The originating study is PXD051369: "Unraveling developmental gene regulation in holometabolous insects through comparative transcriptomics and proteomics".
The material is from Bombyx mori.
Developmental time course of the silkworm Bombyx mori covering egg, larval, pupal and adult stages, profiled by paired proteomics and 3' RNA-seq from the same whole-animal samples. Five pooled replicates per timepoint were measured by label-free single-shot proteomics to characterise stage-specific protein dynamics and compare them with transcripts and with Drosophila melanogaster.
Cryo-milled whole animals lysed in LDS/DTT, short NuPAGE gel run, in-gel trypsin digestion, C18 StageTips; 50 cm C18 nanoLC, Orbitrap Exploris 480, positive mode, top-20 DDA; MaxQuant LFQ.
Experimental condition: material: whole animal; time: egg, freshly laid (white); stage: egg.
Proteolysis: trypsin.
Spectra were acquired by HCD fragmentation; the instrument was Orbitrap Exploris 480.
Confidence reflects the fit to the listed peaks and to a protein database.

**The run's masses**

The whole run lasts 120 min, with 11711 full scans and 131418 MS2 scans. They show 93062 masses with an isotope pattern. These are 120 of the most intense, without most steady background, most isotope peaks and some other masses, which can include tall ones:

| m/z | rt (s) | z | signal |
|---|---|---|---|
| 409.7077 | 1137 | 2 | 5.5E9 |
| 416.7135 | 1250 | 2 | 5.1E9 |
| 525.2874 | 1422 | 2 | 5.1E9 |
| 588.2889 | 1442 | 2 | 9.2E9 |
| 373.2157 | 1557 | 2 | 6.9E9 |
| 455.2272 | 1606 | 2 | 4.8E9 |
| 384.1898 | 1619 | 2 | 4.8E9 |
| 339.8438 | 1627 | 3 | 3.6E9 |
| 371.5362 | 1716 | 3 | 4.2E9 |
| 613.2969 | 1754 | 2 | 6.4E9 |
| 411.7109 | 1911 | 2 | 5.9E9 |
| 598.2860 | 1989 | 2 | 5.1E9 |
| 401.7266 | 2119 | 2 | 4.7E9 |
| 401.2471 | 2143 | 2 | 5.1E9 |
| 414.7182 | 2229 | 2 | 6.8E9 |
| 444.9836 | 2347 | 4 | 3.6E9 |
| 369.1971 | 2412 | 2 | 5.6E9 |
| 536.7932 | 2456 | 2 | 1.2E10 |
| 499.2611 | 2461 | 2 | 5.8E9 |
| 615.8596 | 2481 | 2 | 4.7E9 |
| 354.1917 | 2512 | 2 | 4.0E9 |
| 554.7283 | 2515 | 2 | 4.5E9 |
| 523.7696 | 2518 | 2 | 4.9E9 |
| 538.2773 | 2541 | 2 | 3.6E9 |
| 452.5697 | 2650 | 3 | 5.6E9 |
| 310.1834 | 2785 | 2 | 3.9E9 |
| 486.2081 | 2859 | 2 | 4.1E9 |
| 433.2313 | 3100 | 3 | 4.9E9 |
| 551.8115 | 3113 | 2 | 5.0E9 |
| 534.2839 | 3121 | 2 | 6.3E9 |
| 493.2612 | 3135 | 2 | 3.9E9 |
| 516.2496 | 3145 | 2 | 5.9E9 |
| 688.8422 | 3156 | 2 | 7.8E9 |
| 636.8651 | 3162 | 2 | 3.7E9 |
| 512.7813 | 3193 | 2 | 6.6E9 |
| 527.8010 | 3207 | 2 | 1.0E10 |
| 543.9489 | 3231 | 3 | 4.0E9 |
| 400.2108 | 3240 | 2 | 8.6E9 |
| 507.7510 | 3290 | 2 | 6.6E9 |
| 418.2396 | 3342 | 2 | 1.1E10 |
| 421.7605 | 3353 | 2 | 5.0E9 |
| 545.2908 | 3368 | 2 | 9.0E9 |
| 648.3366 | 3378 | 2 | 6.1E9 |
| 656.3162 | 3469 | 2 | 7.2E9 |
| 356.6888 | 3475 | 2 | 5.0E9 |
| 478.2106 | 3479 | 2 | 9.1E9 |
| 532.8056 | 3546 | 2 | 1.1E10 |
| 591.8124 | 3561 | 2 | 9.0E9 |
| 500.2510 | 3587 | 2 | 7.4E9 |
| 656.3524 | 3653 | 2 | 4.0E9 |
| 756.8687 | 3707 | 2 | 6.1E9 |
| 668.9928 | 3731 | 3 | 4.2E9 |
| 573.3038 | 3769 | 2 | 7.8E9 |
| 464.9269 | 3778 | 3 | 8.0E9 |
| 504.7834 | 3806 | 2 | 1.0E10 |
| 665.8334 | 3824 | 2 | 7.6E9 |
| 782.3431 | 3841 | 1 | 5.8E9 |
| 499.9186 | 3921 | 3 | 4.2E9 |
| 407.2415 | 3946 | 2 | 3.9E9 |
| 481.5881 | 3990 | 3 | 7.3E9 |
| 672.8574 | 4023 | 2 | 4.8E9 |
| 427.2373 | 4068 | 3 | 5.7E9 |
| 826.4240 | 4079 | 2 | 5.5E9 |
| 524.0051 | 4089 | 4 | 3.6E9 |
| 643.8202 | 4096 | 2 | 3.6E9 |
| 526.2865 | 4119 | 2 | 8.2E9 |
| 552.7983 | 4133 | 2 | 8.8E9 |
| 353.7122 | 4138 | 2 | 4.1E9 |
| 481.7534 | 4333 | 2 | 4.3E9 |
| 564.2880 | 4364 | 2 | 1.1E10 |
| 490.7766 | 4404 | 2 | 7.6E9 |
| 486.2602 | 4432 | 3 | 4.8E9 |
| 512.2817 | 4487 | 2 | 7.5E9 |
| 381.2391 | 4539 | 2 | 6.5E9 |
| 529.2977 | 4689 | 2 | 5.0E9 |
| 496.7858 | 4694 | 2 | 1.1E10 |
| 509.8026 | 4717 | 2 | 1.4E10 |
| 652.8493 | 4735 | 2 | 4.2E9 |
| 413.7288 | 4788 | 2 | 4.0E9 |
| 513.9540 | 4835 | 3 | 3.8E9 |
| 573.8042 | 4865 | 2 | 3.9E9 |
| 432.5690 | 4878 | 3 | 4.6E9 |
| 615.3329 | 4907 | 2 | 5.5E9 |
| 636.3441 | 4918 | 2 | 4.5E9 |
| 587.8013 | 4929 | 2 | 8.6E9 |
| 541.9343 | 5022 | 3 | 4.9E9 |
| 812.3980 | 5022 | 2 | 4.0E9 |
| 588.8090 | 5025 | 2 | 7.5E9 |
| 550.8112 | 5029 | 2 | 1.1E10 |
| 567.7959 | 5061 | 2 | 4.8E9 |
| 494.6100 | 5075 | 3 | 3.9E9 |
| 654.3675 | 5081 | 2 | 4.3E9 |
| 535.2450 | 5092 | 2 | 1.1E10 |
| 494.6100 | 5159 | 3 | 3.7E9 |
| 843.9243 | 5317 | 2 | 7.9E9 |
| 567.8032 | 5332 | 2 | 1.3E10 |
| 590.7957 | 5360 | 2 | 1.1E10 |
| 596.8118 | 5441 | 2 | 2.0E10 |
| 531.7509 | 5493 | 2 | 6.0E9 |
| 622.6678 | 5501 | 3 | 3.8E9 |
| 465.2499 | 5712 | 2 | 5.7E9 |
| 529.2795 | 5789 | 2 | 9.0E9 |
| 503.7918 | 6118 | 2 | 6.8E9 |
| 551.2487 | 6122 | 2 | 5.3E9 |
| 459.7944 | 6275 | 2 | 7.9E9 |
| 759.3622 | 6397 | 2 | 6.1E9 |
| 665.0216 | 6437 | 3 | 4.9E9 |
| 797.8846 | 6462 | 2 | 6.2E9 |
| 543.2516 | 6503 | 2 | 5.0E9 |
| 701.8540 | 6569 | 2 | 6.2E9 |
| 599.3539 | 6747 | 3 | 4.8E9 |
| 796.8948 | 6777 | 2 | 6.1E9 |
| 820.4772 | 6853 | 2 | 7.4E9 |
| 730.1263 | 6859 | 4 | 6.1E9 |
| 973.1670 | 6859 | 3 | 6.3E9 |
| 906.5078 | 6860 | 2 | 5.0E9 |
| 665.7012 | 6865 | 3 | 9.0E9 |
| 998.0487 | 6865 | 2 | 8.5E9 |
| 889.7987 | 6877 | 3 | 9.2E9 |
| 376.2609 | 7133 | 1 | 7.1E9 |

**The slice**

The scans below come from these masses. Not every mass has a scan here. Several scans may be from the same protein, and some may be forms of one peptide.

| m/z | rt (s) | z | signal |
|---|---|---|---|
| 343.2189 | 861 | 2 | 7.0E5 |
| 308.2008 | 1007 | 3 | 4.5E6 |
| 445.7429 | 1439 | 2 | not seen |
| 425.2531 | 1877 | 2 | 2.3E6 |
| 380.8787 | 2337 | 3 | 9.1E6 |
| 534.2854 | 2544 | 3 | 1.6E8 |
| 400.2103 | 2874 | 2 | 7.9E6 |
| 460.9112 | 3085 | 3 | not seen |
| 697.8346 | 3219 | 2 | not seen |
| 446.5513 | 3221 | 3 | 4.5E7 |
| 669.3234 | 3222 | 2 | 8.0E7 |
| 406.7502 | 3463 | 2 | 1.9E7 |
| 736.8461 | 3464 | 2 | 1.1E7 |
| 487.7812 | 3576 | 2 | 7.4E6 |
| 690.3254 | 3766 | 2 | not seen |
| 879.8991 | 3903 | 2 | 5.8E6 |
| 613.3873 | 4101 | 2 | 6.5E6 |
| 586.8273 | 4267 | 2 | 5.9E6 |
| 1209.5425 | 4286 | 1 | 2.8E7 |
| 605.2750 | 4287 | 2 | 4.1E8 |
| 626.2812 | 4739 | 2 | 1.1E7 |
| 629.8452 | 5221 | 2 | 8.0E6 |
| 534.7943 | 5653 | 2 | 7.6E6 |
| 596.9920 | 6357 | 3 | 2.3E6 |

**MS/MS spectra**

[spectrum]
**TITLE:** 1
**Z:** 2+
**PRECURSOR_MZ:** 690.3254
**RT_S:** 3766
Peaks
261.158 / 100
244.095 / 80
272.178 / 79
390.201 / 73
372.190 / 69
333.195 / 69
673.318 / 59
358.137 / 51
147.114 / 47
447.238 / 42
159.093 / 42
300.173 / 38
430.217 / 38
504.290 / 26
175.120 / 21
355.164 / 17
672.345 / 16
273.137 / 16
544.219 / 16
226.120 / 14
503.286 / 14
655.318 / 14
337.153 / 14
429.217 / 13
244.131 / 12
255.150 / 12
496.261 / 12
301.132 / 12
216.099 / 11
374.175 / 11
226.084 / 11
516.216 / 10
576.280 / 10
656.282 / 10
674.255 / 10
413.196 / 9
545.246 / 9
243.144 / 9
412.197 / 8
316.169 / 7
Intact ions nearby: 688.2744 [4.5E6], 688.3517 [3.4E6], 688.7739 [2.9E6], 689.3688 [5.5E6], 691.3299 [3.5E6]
Interpreted peaks: -
Match: unknown

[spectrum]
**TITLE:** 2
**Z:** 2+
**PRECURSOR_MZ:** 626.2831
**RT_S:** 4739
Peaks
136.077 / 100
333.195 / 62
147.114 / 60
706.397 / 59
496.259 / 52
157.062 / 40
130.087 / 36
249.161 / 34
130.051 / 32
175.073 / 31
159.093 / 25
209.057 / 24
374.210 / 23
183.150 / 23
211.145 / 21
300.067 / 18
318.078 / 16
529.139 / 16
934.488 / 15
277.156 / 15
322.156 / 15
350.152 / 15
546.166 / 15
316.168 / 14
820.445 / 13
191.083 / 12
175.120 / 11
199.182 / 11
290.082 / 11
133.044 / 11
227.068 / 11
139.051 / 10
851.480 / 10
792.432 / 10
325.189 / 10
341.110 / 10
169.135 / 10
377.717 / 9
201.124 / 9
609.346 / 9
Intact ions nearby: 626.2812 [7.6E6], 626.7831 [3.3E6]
Interpreted peaks: {"y1 +K": 147.114, "y2 +W": 333.195, "y3 +Y": 496.259, "y4 +I": 609.346, "y5 +P": 706.397, "y6 +N": 820.445, "y7 +N": 934.488, "b2 +(+42.01)-DC(+57.02)": 318.078, "b4 +NN": 546.166, "y1-NH3": 130.087, "y2-NH3": 316.168, "b2-H2O": 300.067, "b4-NH3": 529.139, "a1": 130.051, "a2": 290.082, "int PI-CO": 183.150, "int PI": 211.145, "int IY-CO": 249.161, "int IY": 277.156, "int YW-CO": 322.156, "int NPI": 325.189, "int YW": 350.152, "int PIY": 374.210, "Imm-C(cam)": 133.044, "Imm-Y": 136.077, "Imm-W": 159.093}
Match: (+42.01)-DC(+57.02)NNPIYWK
Confidence: 85%

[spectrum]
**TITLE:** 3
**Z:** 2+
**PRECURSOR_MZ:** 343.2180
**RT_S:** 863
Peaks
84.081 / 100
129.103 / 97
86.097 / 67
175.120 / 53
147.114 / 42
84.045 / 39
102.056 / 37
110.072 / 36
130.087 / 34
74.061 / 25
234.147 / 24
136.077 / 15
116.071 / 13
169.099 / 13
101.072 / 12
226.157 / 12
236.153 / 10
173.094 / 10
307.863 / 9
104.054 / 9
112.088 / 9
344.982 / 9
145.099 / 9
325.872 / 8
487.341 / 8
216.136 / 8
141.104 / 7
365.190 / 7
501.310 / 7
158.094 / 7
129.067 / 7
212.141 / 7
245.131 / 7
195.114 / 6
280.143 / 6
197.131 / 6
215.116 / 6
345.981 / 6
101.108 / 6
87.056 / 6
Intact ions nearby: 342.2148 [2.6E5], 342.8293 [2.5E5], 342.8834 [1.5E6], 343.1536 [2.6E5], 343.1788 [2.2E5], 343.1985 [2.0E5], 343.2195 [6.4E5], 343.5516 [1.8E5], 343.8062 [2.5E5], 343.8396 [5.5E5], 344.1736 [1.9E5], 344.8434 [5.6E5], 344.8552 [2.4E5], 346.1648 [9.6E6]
Interpreted peaks: -
Match: no peptide assigned

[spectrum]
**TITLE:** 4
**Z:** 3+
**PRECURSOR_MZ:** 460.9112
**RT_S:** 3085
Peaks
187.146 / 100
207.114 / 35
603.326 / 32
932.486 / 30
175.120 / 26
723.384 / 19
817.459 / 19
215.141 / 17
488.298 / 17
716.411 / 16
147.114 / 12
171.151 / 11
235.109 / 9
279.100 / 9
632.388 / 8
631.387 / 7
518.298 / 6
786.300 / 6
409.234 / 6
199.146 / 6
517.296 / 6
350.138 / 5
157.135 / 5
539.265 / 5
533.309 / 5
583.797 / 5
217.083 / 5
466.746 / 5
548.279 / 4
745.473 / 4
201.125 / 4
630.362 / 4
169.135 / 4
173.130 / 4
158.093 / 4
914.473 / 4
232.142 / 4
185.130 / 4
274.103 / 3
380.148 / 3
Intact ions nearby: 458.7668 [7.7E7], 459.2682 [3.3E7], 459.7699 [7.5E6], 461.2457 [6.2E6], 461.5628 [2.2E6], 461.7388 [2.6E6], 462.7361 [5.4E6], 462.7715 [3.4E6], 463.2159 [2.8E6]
Interpreted peaks: {"y1 +R": 175.120, "y4 +ANK": 488.298, "y5 +D": 603.326, "y6 +L": 716.411, "y7 +T": 817.459, "y7(2+)": 409.234, "y8 +D": 932.486, "y8(2+)": 466.746, "y9(2+) +Y": 548.279, "y10(2+) +A": 583.797, "b2 +TL": 215.141, "y1-NH3": 158.093, "y8-H2O": 914.473, "a2": 187.146, "int LA-CO": 157.135, "int LA": 185.130, "int AY-CO": 207.114, "int DT": 217.083, "int AY": 235.109, "int YD": 279.100, "int AYD": 350.138, "int YDT": 380.148}
Match: TLAYDTLDANKR
Confidence: 99%

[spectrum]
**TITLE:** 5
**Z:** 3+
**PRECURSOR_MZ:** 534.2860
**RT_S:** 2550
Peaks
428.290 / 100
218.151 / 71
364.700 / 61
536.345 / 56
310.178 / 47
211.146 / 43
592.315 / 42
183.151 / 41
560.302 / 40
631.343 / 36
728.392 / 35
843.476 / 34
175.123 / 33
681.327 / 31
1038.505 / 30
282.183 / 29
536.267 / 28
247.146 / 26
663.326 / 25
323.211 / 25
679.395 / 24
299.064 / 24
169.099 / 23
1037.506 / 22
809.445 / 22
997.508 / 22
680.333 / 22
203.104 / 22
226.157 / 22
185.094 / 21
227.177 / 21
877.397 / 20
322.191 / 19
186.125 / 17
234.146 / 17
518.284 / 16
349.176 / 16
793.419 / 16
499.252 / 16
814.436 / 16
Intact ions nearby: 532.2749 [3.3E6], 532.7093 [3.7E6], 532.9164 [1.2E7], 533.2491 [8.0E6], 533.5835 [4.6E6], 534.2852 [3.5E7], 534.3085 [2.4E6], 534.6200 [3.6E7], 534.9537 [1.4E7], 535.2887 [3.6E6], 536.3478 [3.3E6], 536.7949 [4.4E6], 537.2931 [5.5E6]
Interpreted peaks: -
Match: not identified

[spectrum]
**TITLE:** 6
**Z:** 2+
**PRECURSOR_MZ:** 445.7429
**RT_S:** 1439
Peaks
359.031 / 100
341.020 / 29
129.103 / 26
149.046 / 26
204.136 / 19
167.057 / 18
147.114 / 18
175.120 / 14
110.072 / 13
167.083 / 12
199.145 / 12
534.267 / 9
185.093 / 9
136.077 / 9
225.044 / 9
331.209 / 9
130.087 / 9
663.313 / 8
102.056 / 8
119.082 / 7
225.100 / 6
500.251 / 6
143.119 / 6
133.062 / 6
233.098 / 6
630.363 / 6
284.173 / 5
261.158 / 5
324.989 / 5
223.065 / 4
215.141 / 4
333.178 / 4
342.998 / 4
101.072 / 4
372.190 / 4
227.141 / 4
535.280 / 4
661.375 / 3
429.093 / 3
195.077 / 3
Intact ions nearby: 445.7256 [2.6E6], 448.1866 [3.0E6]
Interpreted peaks: {"y1 +K": 147.114, "y2 +H": 284.173, "y5 +TYL": 661.375, "y1-H2O": 129.103, "y1-NH3": 130.087, "Imm-Q": 101.072, "Imm-H": 110.072, "Imm-Y": 136.077}
Match: TQTYLHK
Confidence: 45%

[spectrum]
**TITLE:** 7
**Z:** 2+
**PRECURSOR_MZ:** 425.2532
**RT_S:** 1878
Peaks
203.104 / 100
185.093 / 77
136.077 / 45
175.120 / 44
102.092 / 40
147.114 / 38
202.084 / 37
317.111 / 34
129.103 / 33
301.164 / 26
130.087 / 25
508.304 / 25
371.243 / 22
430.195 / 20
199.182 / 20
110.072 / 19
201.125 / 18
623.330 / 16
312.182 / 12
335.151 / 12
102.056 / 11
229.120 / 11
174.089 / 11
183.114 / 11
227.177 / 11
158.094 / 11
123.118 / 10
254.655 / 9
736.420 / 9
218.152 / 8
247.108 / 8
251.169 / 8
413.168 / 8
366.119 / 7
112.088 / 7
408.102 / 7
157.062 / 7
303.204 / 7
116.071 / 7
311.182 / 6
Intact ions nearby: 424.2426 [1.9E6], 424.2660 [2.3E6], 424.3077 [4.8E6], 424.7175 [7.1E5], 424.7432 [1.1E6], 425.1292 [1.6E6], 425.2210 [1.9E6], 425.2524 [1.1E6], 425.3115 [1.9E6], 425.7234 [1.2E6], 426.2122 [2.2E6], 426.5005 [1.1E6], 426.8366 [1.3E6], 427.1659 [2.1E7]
Interpreted peaks: {"y1 +R": 175.120, "y3 +PV": 371.243, "y4 +H": 508.304, "y4(2+)": 254.655, "y5 +D": 623.330, "y6 +L": 736.420, "b2 +IL": 227.177, "y1-NH3": 158.094, "a2": 199.182, "Imm-H": 110.072, "Imm-R-NH3": 112.088}
Match: ILDHPVR
Confidence: 99%

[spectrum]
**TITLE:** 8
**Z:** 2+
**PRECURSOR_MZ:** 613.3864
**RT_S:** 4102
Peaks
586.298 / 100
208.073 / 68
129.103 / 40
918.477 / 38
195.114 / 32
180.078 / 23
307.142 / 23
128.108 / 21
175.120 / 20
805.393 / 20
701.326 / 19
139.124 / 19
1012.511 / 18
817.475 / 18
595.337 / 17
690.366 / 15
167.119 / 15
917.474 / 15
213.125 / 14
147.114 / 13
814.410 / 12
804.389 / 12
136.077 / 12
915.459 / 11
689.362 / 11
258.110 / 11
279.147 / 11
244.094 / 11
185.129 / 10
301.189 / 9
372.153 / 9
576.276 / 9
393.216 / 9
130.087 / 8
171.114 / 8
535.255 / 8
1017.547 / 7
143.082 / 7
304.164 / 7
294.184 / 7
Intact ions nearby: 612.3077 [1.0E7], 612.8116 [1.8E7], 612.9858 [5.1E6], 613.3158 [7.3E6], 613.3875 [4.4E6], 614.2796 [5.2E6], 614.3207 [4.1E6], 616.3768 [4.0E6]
Interpreted peaks: {"y1 +K": 147.114, "y1-H2O": 129.103, "y1-NH3": 130.087}
Match: KLLNLIAQANK
Confidence: 60%

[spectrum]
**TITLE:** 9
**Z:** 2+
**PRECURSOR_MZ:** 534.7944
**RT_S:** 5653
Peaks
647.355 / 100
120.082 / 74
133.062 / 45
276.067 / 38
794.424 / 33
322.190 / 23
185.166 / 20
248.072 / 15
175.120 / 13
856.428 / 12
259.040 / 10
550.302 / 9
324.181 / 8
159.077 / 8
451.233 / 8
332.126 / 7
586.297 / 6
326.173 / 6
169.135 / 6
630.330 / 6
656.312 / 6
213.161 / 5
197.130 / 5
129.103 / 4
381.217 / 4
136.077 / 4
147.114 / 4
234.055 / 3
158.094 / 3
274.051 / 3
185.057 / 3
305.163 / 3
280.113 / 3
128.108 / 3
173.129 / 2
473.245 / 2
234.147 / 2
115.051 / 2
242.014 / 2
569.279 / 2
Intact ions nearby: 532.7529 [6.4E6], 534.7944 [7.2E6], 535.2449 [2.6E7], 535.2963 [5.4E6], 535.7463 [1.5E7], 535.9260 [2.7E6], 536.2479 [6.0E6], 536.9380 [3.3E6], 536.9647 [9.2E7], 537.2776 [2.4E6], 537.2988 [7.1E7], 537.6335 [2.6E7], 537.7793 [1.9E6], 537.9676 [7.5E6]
Interpreted peaks: {"y1 +K": 147.114, "y2 +S": 234.147, "y3 +F": 381.217, "y5 +GM": 569.279, "y6 +S": 656.312, "y8 +SL": 856.428, "b2 +LV": 213.161, "y1-H2O": 129.103, "a2": 185.166, "Imm-F": 120.082}
Match: LVSLSGMFSK
Confidence: 99%
Likely interfering peptide: DC(+57.02)FPVEFR (2+, m/z 535.25): y1 175.120, b2 276.067, y2 322.190, y3 451.233, y4 550.302, y5 647.355, y6 794.424

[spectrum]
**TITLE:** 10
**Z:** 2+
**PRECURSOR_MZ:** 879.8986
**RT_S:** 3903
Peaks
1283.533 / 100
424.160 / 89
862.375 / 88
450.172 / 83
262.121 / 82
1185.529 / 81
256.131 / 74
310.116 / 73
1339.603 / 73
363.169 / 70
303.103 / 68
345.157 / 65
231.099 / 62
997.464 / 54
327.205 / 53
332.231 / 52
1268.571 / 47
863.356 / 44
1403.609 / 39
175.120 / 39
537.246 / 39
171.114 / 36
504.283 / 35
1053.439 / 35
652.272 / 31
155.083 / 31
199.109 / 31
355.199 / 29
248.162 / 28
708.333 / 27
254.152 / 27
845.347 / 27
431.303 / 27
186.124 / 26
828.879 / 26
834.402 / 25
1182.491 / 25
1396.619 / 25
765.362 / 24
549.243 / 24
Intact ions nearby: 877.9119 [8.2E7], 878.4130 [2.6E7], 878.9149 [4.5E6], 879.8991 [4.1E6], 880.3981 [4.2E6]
Interpreted peaks: {"y2 +KT": 248.162, "y8": 1053.439, "y9 +E": 1182.491, "y10 +T": 1283.533, "y11 +I": 1396.619, "b2 +FN": 262.121, "b3 +T": 363.169, "b3-H2O": 345.157}
Match: FNTITEC(+57.02)ENEC(+57.02)LKT
Confidence: 90%

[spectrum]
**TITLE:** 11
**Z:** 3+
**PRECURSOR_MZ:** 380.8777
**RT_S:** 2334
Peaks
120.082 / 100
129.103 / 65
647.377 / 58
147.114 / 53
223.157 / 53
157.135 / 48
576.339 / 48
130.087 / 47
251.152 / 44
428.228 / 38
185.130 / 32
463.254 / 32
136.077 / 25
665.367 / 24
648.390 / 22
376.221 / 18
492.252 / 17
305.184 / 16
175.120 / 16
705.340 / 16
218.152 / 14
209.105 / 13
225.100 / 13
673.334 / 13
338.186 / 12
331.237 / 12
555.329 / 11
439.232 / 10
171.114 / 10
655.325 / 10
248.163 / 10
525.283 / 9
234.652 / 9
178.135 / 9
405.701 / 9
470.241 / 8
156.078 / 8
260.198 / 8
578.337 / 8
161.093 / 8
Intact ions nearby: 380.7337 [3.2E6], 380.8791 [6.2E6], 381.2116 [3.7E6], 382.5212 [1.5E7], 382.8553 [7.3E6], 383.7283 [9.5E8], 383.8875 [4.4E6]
Interpreted peaks: {"y1 +K": 147.114, "y2 +A": 218.152, "y3 +L": 331.237, "y4(2+) +H": 234.652, "y5 +S": 555.329, "b2 +HI": 251.152, "b4 +TS": 439.232, "b6 +FS": 673.334, "b7(2+) +H": 405.701, "y1-H2O": 129.103, "y1-NH3": 130.087, "b6-H2O": 655.325, "a2": 223.157, "int SHL": 338.186, "Imm-F": 120.082}
Match: HITSFSHLAK
Confidence: 99%

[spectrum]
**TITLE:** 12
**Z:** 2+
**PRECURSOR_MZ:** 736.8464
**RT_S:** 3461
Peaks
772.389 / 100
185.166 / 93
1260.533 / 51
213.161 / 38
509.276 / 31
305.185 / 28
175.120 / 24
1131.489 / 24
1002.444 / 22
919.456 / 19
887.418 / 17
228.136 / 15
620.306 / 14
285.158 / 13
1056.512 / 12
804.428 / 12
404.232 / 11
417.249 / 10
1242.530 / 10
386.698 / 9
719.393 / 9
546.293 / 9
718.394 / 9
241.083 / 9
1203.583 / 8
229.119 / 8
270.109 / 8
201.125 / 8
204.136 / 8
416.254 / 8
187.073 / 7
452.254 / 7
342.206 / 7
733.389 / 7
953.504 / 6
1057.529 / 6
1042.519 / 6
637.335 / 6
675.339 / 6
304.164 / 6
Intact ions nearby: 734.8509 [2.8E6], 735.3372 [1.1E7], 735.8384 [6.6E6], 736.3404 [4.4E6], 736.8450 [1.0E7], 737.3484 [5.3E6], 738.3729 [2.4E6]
Interpreted peaks: {"y1 +R": 175.120, "y2 +E": 304.164, "y3 +L": 417.249, "y4 +E": 546.293, "y5 +E": 675.339, "y6 +P": 772.389, "y6(2+)": 386.698, "y7 +D": 887.418, "y8 +D": 1002.444, "y9 +E": 1131.489, "y10 +E": 1260.533, "b2 +LV": 213.161, "b3 +E": 342.206, "y10-H2O": 1242.530, "a2": 185.166, "int VE-CO": 201.125, "int VE": 229.119}
Match: LVEEDDPEELER
Confidence: 99%

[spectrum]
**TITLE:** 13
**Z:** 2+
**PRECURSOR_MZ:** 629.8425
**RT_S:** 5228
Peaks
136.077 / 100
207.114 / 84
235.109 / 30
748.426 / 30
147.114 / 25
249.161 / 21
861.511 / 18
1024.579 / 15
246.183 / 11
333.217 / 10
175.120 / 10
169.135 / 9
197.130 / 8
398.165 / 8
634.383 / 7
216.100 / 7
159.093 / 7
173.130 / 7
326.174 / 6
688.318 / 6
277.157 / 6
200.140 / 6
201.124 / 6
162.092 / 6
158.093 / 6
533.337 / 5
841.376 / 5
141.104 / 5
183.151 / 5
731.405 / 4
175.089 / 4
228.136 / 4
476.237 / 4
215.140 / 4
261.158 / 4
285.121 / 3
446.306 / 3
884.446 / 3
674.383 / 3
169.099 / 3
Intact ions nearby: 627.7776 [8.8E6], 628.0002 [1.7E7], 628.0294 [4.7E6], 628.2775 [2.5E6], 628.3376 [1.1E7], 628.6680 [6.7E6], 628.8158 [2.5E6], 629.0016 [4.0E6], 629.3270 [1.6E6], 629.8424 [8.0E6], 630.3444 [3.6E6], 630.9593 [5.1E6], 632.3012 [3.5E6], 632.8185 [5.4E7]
Interpreted peaks: {"y1 +K": 147.114, "y2 +V": 246.183, "y3 +S": 333.217, "y4 +I": 446.306, "y5 +S": 533.337, "y6 +T": 634.383, "y7 +N": 748.426, "y8 +I": 861.511, "y9 +Y": 1024.579, "b2 +SF": 235.109, "y7-NH3": 731.405, "a2": 207.114, "int SI-CO": 173.130, "int IN-CO": 200.140, "int SI": 201.124, "int NT": 216.100, "int IN": 228.136, "int YI-CO": 249.161, "int YI": 277.157, "Imm-Y": 136.077}
Match: SFYINTSISVK
Confidence: 99%

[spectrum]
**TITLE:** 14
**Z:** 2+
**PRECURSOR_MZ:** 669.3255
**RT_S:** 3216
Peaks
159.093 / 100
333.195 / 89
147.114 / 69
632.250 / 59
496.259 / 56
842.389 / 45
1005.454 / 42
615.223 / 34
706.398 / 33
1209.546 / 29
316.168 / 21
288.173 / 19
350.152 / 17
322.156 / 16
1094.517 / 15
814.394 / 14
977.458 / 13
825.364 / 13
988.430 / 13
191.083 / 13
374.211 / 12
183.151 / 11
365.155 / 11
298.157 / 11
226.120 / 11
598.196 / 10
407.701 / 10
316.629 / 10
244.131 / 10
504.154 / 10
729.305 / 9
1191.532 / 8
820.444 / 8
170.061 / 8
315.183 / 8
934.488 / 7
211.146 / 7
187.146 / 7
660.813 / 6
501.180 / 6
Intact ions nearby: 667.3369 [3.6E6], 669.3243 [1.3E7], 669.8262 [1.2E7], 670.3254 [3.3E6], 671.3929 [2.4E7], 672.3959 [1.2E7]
Relative to scan 2, this peptide measures about 86.08 Da heavier. The peaks in common include scan 2's y1, y2, y3, y5, y6 and y7. Moved by the same mass: scan 2's b4 to 632.250 (b5 here).
Interpreted peaks: {"y1 +K": 147.114, "y2 +W": 333.195, "y3 +Y": 496.259, "y5 +PI": 706.398, "y6 +N": 820.444, "y7 +N": 934.488, "y8 +C(+57.02)": 1094.517, "y9 +D": 1209.546, "b2 +KD": 244.131, "b5 +C(+57.02)NN": 632.250, "b5(2+)": 316.629, "b6 +P": 729.305, "b6(2+)": 365.155, "b7 +I": 842.389, "b8 +Y": 1005.454, "b9 +W": 1191.532, "y2-H2O": 315.183, "y2-NH3": 316.168, "b2-H2O": 226.120, "b4-NH3": 501.180, "b5-NH3": 615.223, "b7-NH3": 825.364, "b8-NH3": 988.430, "a7": 814.394, "a8": 977.458, "prec-NH3(2+)": 660.813, "int PI-CO": 183.151, "int PI": 211.146, "int YW-CO": 322.156, "int YW": 350.152, "int PIY": 374.211, "int DC(+57.02)NN": 504.154, "Imm-W": 159.093}
Match: KDC(+57.02)NNPIYWK
Confidence: 99%

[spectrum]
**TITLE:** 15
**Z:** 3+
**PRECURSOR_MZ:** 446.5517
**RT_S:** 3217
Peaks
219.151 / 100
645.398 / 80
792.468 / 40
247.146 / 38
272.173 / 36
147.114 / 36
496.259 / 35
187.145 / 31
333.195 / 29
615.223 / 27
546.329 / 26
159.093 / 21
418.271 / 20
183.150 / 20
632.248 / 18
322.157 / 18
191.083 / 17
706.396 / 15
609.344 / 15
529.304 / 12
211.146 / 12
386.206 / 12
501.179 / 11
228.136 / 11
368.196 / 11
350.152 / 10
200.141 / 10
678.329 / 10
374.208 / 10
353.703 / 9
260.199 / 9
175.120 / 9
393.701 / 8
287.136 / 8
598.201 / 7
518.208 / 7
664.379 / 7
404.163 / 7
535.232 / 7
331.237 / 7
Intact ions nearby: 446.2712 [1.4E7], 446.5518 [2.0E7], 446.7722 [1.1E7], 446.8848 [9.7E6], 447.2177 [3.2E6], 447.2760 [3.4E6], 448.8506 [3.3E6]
Same neutral mass as scan 14, in a different charge state and at about the same time. The peaks in common include that scan's b5, y1, y2, y3 and y5.
Interpreted peaks: {"y1 +K": 147.114, "y2 +W": 333.195, "y3 +Y": 496.259, "y4 +I": 609.344, "y5 +P": 706.396, "y5(2+)": 353.703, "b3 +KDC(+57.02)": 404.163, "b4 +N": 518.208, "b5 +N": 632.248, "b4-NH3": 501.179, "b5-NH3": 615.223, "int PIY": 374.208, "Imm-W": 159.093}
Match: KDC(+57.02)NNPIYWK
Confidence: 99%
Likely interfering peptide: VFVQSAIK (2+, m/z 446.27): b2 247.146, y2 260.199, y3 331.237, y4 418.271, y5 546.329, y6 645.398, y7 792.468

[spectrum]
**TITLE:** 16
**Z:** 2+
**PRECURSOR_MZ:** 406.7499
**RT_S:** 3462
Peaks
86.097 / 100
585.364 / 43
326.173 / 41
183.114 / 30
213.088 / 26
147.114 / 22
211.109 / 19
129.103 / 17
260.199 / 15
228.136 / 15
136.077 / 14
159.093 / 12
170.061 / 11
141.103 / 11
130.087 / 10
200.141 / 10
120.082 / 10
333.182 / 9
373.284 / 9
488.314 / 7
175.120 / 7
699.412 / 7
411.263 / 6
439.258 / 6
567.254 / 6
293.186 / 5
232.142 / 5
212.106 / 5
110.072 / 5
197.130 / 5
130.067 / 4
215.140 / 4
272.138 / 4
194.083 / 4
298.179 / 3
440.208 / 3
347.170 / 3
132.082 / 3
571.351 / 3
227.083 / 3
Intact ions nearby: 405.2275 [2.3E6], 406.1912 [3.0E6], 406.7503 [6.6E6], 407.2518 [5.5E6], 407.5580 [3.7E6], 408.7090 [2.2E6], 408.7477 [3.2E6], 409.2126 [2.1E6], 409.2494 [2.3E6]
Interpreted peaks: {"y1 +K": 147.114, "y2 +I": 260.199, "y3 +I": 373.284, "y4 +D": 488.314, "y5 +P": 585.364, "y5(2+)": 293.186, "y6 +N": 699.412, "b2 +LN": 228.136, "y1-H2O": 129.103, "y1-NH3": 130.087, "b2-NH3": 211.109, "a2": 200.141, "int NP": 212.106, "int PD": 213.088, "int PDI": 326.173, "int PDII": 439.258, "Imm-L/I": 86.097}
Match: LNPDIIK
Confidence: 95%

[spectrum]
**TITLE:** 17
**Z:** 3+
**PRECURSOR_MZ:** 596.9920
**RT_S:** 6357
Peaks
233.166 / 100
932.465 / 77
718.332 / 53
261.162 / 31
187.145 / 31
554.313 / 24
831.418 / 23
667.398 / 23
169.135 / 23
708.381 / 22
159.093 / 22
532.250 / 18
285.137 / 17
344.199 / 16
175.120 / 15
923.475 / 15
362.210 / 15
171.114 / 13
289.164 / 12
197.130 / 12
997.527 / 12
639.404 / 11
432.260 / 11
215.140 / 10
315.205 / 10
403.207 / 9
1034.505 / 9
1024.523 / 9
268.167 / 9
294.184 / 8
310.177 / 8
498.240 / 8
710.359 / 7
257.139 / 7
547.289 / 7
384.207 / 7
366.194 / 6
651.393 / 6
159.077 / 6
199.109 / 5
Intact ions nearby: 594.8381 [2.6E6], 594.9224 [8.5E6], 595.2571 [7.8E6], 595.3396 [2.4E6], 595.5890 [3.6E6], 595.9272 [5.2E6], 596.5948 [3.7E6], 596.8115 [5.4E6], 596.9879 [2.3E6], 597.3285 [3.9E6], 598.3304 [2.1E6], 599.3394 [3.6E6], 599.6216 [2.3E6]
Interpreted peaks: {"y2 +YK": 310.177, "y4 +GM": 498.240, "y6 +PL": 708.381, "y9 +GGT": 923.475, "y10 +T": 1024.523, "b2 +HF": 285.137, "b3 +V": 384.207, "b5 +LG": 554.313, "b6 +L": 667.398, "b3-H2O": 366.194, "a2": 257.139, "a6": 639.404, "int GLP": 268.167}
Match: HFVLGLPTGGTPLGMYK as its M+1 isotope
Confidence: 99%

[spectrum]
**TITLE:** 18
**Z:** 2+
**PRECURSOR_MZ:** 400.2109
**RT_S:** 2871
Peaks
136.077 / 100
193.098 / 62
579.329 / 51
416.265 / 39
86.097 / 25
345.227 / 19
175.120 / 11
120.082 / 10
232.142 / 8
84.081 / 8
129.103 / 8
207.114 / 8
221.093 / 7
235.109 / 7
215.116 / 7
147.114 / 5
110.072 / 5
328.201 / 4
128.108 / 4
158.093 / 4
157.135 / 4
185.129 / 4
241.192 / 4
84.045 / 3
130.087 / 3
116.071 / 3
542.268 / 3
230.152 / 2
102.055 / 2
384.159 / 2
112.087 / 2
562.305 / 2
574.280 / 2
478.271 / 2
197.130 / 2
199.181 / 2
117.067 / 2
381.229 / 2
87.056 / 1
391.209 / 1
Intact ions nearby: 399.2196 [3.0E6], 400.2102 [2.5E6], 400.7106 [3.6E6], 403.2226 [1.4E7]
Interpreted peaks: {"y1 +R": 175.120, "y2 +G": 232.142, "y3 +I": 345.227, "y4 +A": 416.265, "y5 +Y": 579.329, "b2 +GY": 221.093, "b3 +Y": 384.159, "y1-NH3": 158.093, "y2-NH3": 215.116, "y3-NH3": 328.201, "y5-NH3": 562.305, "a2": 193.098, "prec-H2O(2+)": 391.209, "int AI-CO": 157.135, "int AI": 185.129, "int YA-CO": 207.114, "int YA": 235.109, "Imm-L/I": 86.097, "Imm-R-NH3": 112.087, "Imm-Y": 136.077}
Match: GYYAIGR
Confidence: 85%

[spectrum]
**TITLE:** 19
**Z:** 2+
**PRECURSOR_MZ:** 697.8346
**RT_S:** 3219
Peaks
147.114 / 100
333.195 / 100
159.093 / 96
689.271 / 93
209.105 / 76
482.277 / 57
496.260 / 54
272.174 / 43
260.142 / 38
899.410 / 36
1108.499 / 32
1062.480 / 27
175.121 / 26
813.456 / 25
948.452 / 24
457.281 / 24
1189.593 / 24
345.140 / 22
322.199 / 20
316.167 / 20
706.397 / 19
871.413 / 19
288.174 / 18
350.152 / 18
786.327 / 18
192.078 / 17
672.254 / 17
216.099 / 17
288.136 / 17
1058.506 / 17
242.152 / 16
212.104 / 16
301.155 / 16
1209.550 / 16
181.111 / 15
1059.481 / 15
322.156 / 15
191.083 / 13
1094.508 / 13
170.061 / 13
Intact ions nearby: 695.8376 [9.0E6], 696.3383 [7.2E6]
Compared with scan 14, this peptide measures about 57.02 Da heavier. The peaks in common include that scan's y1, y2, y3, y5, y8 and y9. Moved by the same mass, divided by the ion's charge: that scan's b2 to 301.155, b5 to 689.271, b5(2+) to 345.140, b6 to 786.327, b7 to 899.410.
Interpreted peaks: {"y1 +K": 147.114, "y2 +W": 333.195, "y3 +Y": 496.260, "y5 +PI": 706.397, "y8 +C(+57.02)NN": 1094.508, "y9 +D": 1209.550, "b2 +K(+57.02)D": 301.155, "b5 +C(+57.02)NN": 689.271, "b5(2+)": 345.140, "b6 +P": 786.327, "b7 +I": 899.410, "b8 +Y": 1062.480, "y2-NH3": 316.167, "b5-NH3": 672.254, "a7": 871.413, "int NP": 212.104, "int YW-CO": 322.156, "int YW": 350.152, "Imm-W": 159.093}
Match: K(+57.02)DC(+57.02)NNPIYWK
Confidence: 80%
Could also be: (+57.02)-KDC(+57.02)NNPIYWK - 10%
Too few site-determining ions to place the modification firmly.

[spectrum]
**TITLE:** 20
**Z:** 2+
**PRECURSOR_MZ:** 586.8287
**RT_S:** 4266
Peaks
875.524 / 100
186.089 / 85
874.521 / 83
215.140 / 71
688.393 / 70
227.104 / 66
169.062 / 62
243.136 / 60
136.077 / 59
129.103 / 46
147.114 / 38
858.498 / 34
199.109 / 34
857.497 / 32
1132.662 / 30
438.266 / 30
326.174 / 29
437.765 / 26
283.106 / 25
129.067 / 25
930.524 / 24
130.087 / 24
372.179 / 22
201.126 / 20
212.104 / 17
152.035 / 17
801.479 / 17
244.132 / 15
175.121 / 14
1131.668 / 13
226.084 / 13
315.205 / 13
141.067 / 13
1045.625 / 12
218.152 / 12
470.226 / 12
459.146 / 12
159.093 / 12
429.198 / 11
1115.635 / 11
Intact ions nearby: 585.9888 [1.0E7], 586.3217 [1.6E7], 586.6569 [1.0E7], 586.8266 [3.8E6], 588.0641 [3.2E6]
Interpreted peaks: {"y1 +K": 147.114, "y6": 688.393, "y7 +L": 801.479, "y8 +E": 930.524, "b2 +LE": 243.136, "b3 +E": 372.179, "y1-H2O": 129.103, "y1-NH3": 130.087, "a2": 215.140, "int PTET": 429.198}
Match: LEELPTETLK
Confidence: 90%

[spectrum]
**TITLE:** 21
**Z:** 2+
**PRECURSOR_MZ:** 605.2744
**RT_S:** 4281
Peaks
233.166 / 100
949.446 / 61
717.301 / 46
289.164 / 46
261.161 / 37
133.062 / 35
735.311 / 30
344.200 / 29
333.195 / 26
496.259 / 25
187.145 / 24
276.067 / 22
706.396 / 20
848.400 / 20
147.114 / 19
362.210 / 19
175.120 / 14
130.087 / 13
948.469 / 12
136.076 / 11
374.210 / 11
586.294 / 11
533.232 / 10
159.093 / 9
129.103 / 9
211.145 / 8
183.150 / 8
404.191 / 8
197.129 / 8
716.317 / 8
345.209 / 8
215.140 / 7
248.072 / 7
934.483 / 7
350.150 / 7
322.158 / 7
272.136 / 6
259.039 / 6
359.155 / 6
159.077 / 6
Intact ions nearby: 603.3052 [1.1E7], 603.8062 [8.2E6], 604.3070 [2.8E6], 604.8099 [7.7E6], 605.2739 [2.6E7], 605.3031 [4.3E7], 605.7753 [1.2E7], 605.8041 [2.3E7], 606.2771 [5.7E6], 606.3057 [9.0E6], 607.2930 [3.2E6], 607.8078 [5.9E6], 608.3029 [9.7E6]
Compared with scan 2, this peptide measures about 42.02 Da lighter. Shared peaks include that scan's y1, y2, y3, y5 and y7. Shifted by that mass: scan 2's b2 to 276.067.
Interpreted peaks: {"y1 +K": 147.114, "y2 +W": 333.195, "y3 +Y": 496.259, "y5 +PI": 706.396, "y7 +NN": 934.483, "b2 +DC(+57.02)": 276.067, "y1-H2O": 129.103, "y1-NH3": 130.087, "a2": 248.072, "int PIY": 374.210, "Imm-Y": 136.076, "Imm-W": 159.093}
Match: DC(+57.02)NNPIYWK
Confidence: 99%

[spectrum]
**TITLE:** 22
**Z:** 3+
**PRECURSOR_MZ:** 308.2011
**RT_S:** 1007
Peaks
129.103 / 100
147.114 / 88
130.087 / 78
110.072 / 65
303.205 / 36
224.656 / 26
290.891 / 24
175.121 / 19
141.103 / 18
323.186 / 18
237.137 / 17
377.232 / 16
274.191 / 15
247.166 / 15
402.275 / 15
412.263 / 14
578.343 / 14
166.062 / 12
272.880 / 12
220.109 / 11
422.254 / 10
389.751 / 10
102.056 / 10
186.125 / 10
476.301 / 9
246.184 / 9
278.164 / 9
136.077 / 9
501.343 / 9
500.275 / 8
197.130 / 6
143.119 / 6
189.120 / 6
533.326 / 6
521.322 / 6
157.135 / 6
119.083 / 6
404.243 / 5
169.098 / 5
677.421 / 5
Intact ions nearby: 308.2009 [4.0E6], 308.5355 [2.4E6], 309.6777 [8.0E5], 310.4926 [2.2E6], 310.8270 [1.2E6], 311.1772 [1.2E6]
Interpreted peaks: {"y1 +K": 147.114, "y2 +V": 246.184, "y3 +G": 303.205, "y4 +V": 402.275, "y5 +V": 501.343, "y7(2+) +HK(+57.02)": 412.263, "b2 +VH": 237.137, "b3 +K(+57.02)": 422.254, "b4 +V": 521.322, "y1-H2O": 129.103, "y1-NH3": 130.087, "b3-H2O": 404.243, "int HK(+57.02)": 323.186, "Imm-H": 110.072}
Match: VHK(+57.02)VVGVK
Confidence: 90%

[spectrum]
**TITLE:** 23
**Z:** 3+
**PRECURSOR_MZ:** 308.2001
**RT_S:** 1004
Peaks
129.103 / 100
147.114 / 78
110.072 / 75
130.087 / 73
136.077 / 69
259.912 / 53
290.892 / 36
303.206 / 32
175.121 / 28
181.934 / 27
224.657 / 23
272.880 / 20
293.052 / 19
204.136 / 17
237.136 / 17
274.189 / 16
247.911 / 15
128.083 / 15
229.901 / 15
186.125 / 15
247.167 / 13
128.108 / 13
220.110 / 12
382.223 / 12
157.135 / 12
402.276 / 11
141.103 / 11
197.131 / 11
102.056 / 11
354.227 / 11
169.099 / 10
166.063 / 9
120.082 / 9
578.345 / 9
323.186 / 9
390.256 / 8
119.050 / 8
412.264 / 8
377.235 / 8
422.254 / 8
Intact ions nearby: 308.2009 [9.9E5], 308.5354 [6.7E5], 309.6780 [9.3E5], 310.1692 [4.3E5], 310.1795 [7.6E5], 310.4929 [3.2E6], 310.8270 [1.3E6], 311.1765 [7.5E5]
Same precursor as scan 22 and at about the same time. Shared peaks include scan 22's b2, b3, y1, y3, y4 and y7(2+).
Interpreted peaks: {"y1 +K": 147.114, "y3 +GV": 303.206, "y4 +V": 402.276, "y7(2+) +HK(+57.02)V": 412.264, "b2 +VH": 237.136, "b3 +K(+57.02)": 422.254, "y1-H2O": 129.103, "y1-NH3": 130.087, "Imm-H": 110.072}
Match: VHK(+57.02)VVGVK
Confidence: 75%

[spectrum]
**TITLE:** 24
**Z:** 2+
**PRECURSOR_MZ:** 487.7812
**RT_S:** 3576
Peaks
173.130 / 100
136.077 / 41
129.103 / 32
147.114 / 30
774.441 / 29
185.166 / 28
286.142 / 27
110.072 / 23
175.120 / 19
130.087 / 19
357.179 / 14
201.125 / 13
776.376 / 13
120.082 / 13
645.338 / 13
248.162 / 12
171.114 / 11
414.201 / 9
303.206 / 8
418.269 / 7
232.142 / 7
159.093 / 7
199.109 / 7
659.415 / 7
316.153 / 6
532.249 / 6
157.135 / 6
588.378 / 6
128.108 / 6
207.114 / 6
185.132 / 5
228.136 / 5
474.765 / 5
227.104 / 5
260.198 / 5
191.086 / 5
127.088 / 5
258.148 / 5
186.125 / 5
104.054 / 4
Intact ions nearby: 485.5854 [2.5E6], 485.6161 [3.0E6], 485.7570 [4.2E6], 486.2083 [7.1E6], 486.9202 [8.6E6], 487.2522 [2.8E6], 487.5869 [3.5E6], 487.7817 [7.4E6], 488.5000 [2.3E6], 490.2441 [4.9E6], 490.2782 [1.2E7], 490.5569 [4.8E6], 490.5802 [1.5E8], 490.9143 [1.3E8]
Interpreted peaks: {"y1 +K": 147.114, "y2 +T": 248.162, "y4 +GI": 418.269, "y6 +VA": 588.378, "y7 +A": 659.415, "y8 +D": 774.441, "b2 +SI": 201.125, "b3 +D": 316.153, "y1-H2O": 129.103, "y1-NH3": 130.087, "a2": 173.130, "int AV": 171.114, "int VAG": 228.136, "int DAV": 286.142, "int DAVA": 357.179}
Match: SIDAVAGITK
Confidence: 99%

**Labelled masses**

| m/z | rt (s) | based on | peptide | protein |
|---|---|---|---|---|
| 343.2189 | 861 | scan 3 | no label | - |
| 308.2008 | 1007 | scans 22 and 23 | VHK(+57.02)VVGVK | Uncharacterized protein (A0A8R2HNS8) |
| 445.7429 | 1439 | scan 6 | TQTYLHK (only a guess) | C2H2-type domain-containing protein (A0A8R2M7G4), if the peptide is right |
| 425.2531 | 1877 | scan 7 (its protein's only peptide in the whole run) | ILDHPVR | Transmembrane 9 superfamily member (A0A8R2QR01) (rests on one peptide) |
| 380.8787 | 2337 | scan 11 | HITSFSHLAK | C2H2-type domain-containing protein (A0A8R2M7G4) |
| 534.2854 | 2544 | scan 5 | no label | - |
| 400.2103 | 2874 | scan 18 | GYYAIGR | C2H2-type domain-containing protein (A0A8R2M7G4) |
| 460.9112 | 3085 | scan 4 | TLAYDTLDANKR | Glucosamine-6-phosphate isomerase (A0A8R2AKN6) |
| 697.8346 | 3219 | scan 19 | K(+57.02)DC(+57.02)NNPIYWK (site uncertain) | Uncharacterized protein (A0A8R2HNS8) |
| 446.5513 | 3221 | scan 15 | KDC(+57.02)NNPIYWK | Uncharacterized protein (A0A8R2HNS8) |
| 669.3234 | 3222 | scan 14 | KDC(+57.02)NNPIYWK | Uncharacterized protein (A0A8R2HNS8) |
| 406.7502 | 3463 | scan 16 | LNPDIIK | C2H2-type domain-containing protein (A0A8R2M7G4) |
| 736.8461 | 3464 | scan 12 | LVEEDDPEELER | Immunoglobulin-binding protein 1 (A0A8R1WH03) |
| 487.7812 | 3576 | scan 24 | SIDAVAGITK | Proline dehydrogenase (A0A8R2C9W6) |
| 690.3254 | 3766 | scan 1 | no label | - |
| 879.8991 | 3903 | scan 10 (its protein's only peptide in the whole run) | FNTITEC(+57.02)ENEC(+57.02)LKT | BPTI/Kunitz inhibitor domain-containing protein (A0A8R2HTD2) (rests on one peptide) |
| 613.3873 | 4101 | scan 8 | KLLNLIAQANK (uncertain) | C2H2-type domain-containing protein (A0A8R2M7G4), if the peptide is right |
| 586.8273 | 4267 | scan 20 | LEELPTETLK | Immunoglobulin-binding protein 1 (A0A8R1WH03) |
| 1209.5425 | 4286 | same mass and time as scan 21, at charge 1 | DC(+57.02)NNPIYWK | Uncharacterized protein (A0A8R2HNS8) |
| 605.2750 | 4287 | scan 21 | DC(+57.02)NNPIYWK | Uncharacterized protein (A0A8R2HNS8) |
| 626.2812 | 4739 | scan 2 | (+42.01)-DC(+57.02)NNPIYWK | Uncharacterized protein (A0A8R2HNS8) |
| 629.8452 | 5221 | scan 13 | SFYINTSISVK | C2H2-type domain-containing protein (A0A8R2M7G4) |
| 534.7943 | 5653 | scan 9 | LVSLSGMFSK | Immunoglobulin-binding protein 1 (A0A8R1WH03) |
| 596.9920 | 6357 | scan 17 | HFVLGLPTGGTPLGMYK as its M+1 isotope | Glucosamine-6-phosphate isomerase (A0A8R2AKN6) |

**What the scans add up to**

- Scans 2, 14, 15, 19, 21 and 22: 3 peptides of Uncharacterized protein (A0A8R2HNS8). These scans cover residues 43-52 and 73-80 of its 128 residues. Scan 23 may belong here too.
- Scans 4 and 17: 2 peptides of Glucosamine-6-phosphate isomerase (101746460, A0A8R2AKN6). These scans cover residues 34-50 and 161-172 of its 278 residues.
- Scans 9, 12 and 20: 3 peptides of Immunoglobulin-binding protein 1 (101741766, A0A8R1WH03). These scans cover residues 58-67, 71-80 and 309-320 of its 342 residues.
- Scans 11, 13, 16 and 18: 4 peptides of C2H2-type domain-containing protein (A0A8R2M7G4). These scans cover residues 96-102, 107-113, 378-388 and 474-483 of its 532 residues. Scans 6 and 8 may belong here too.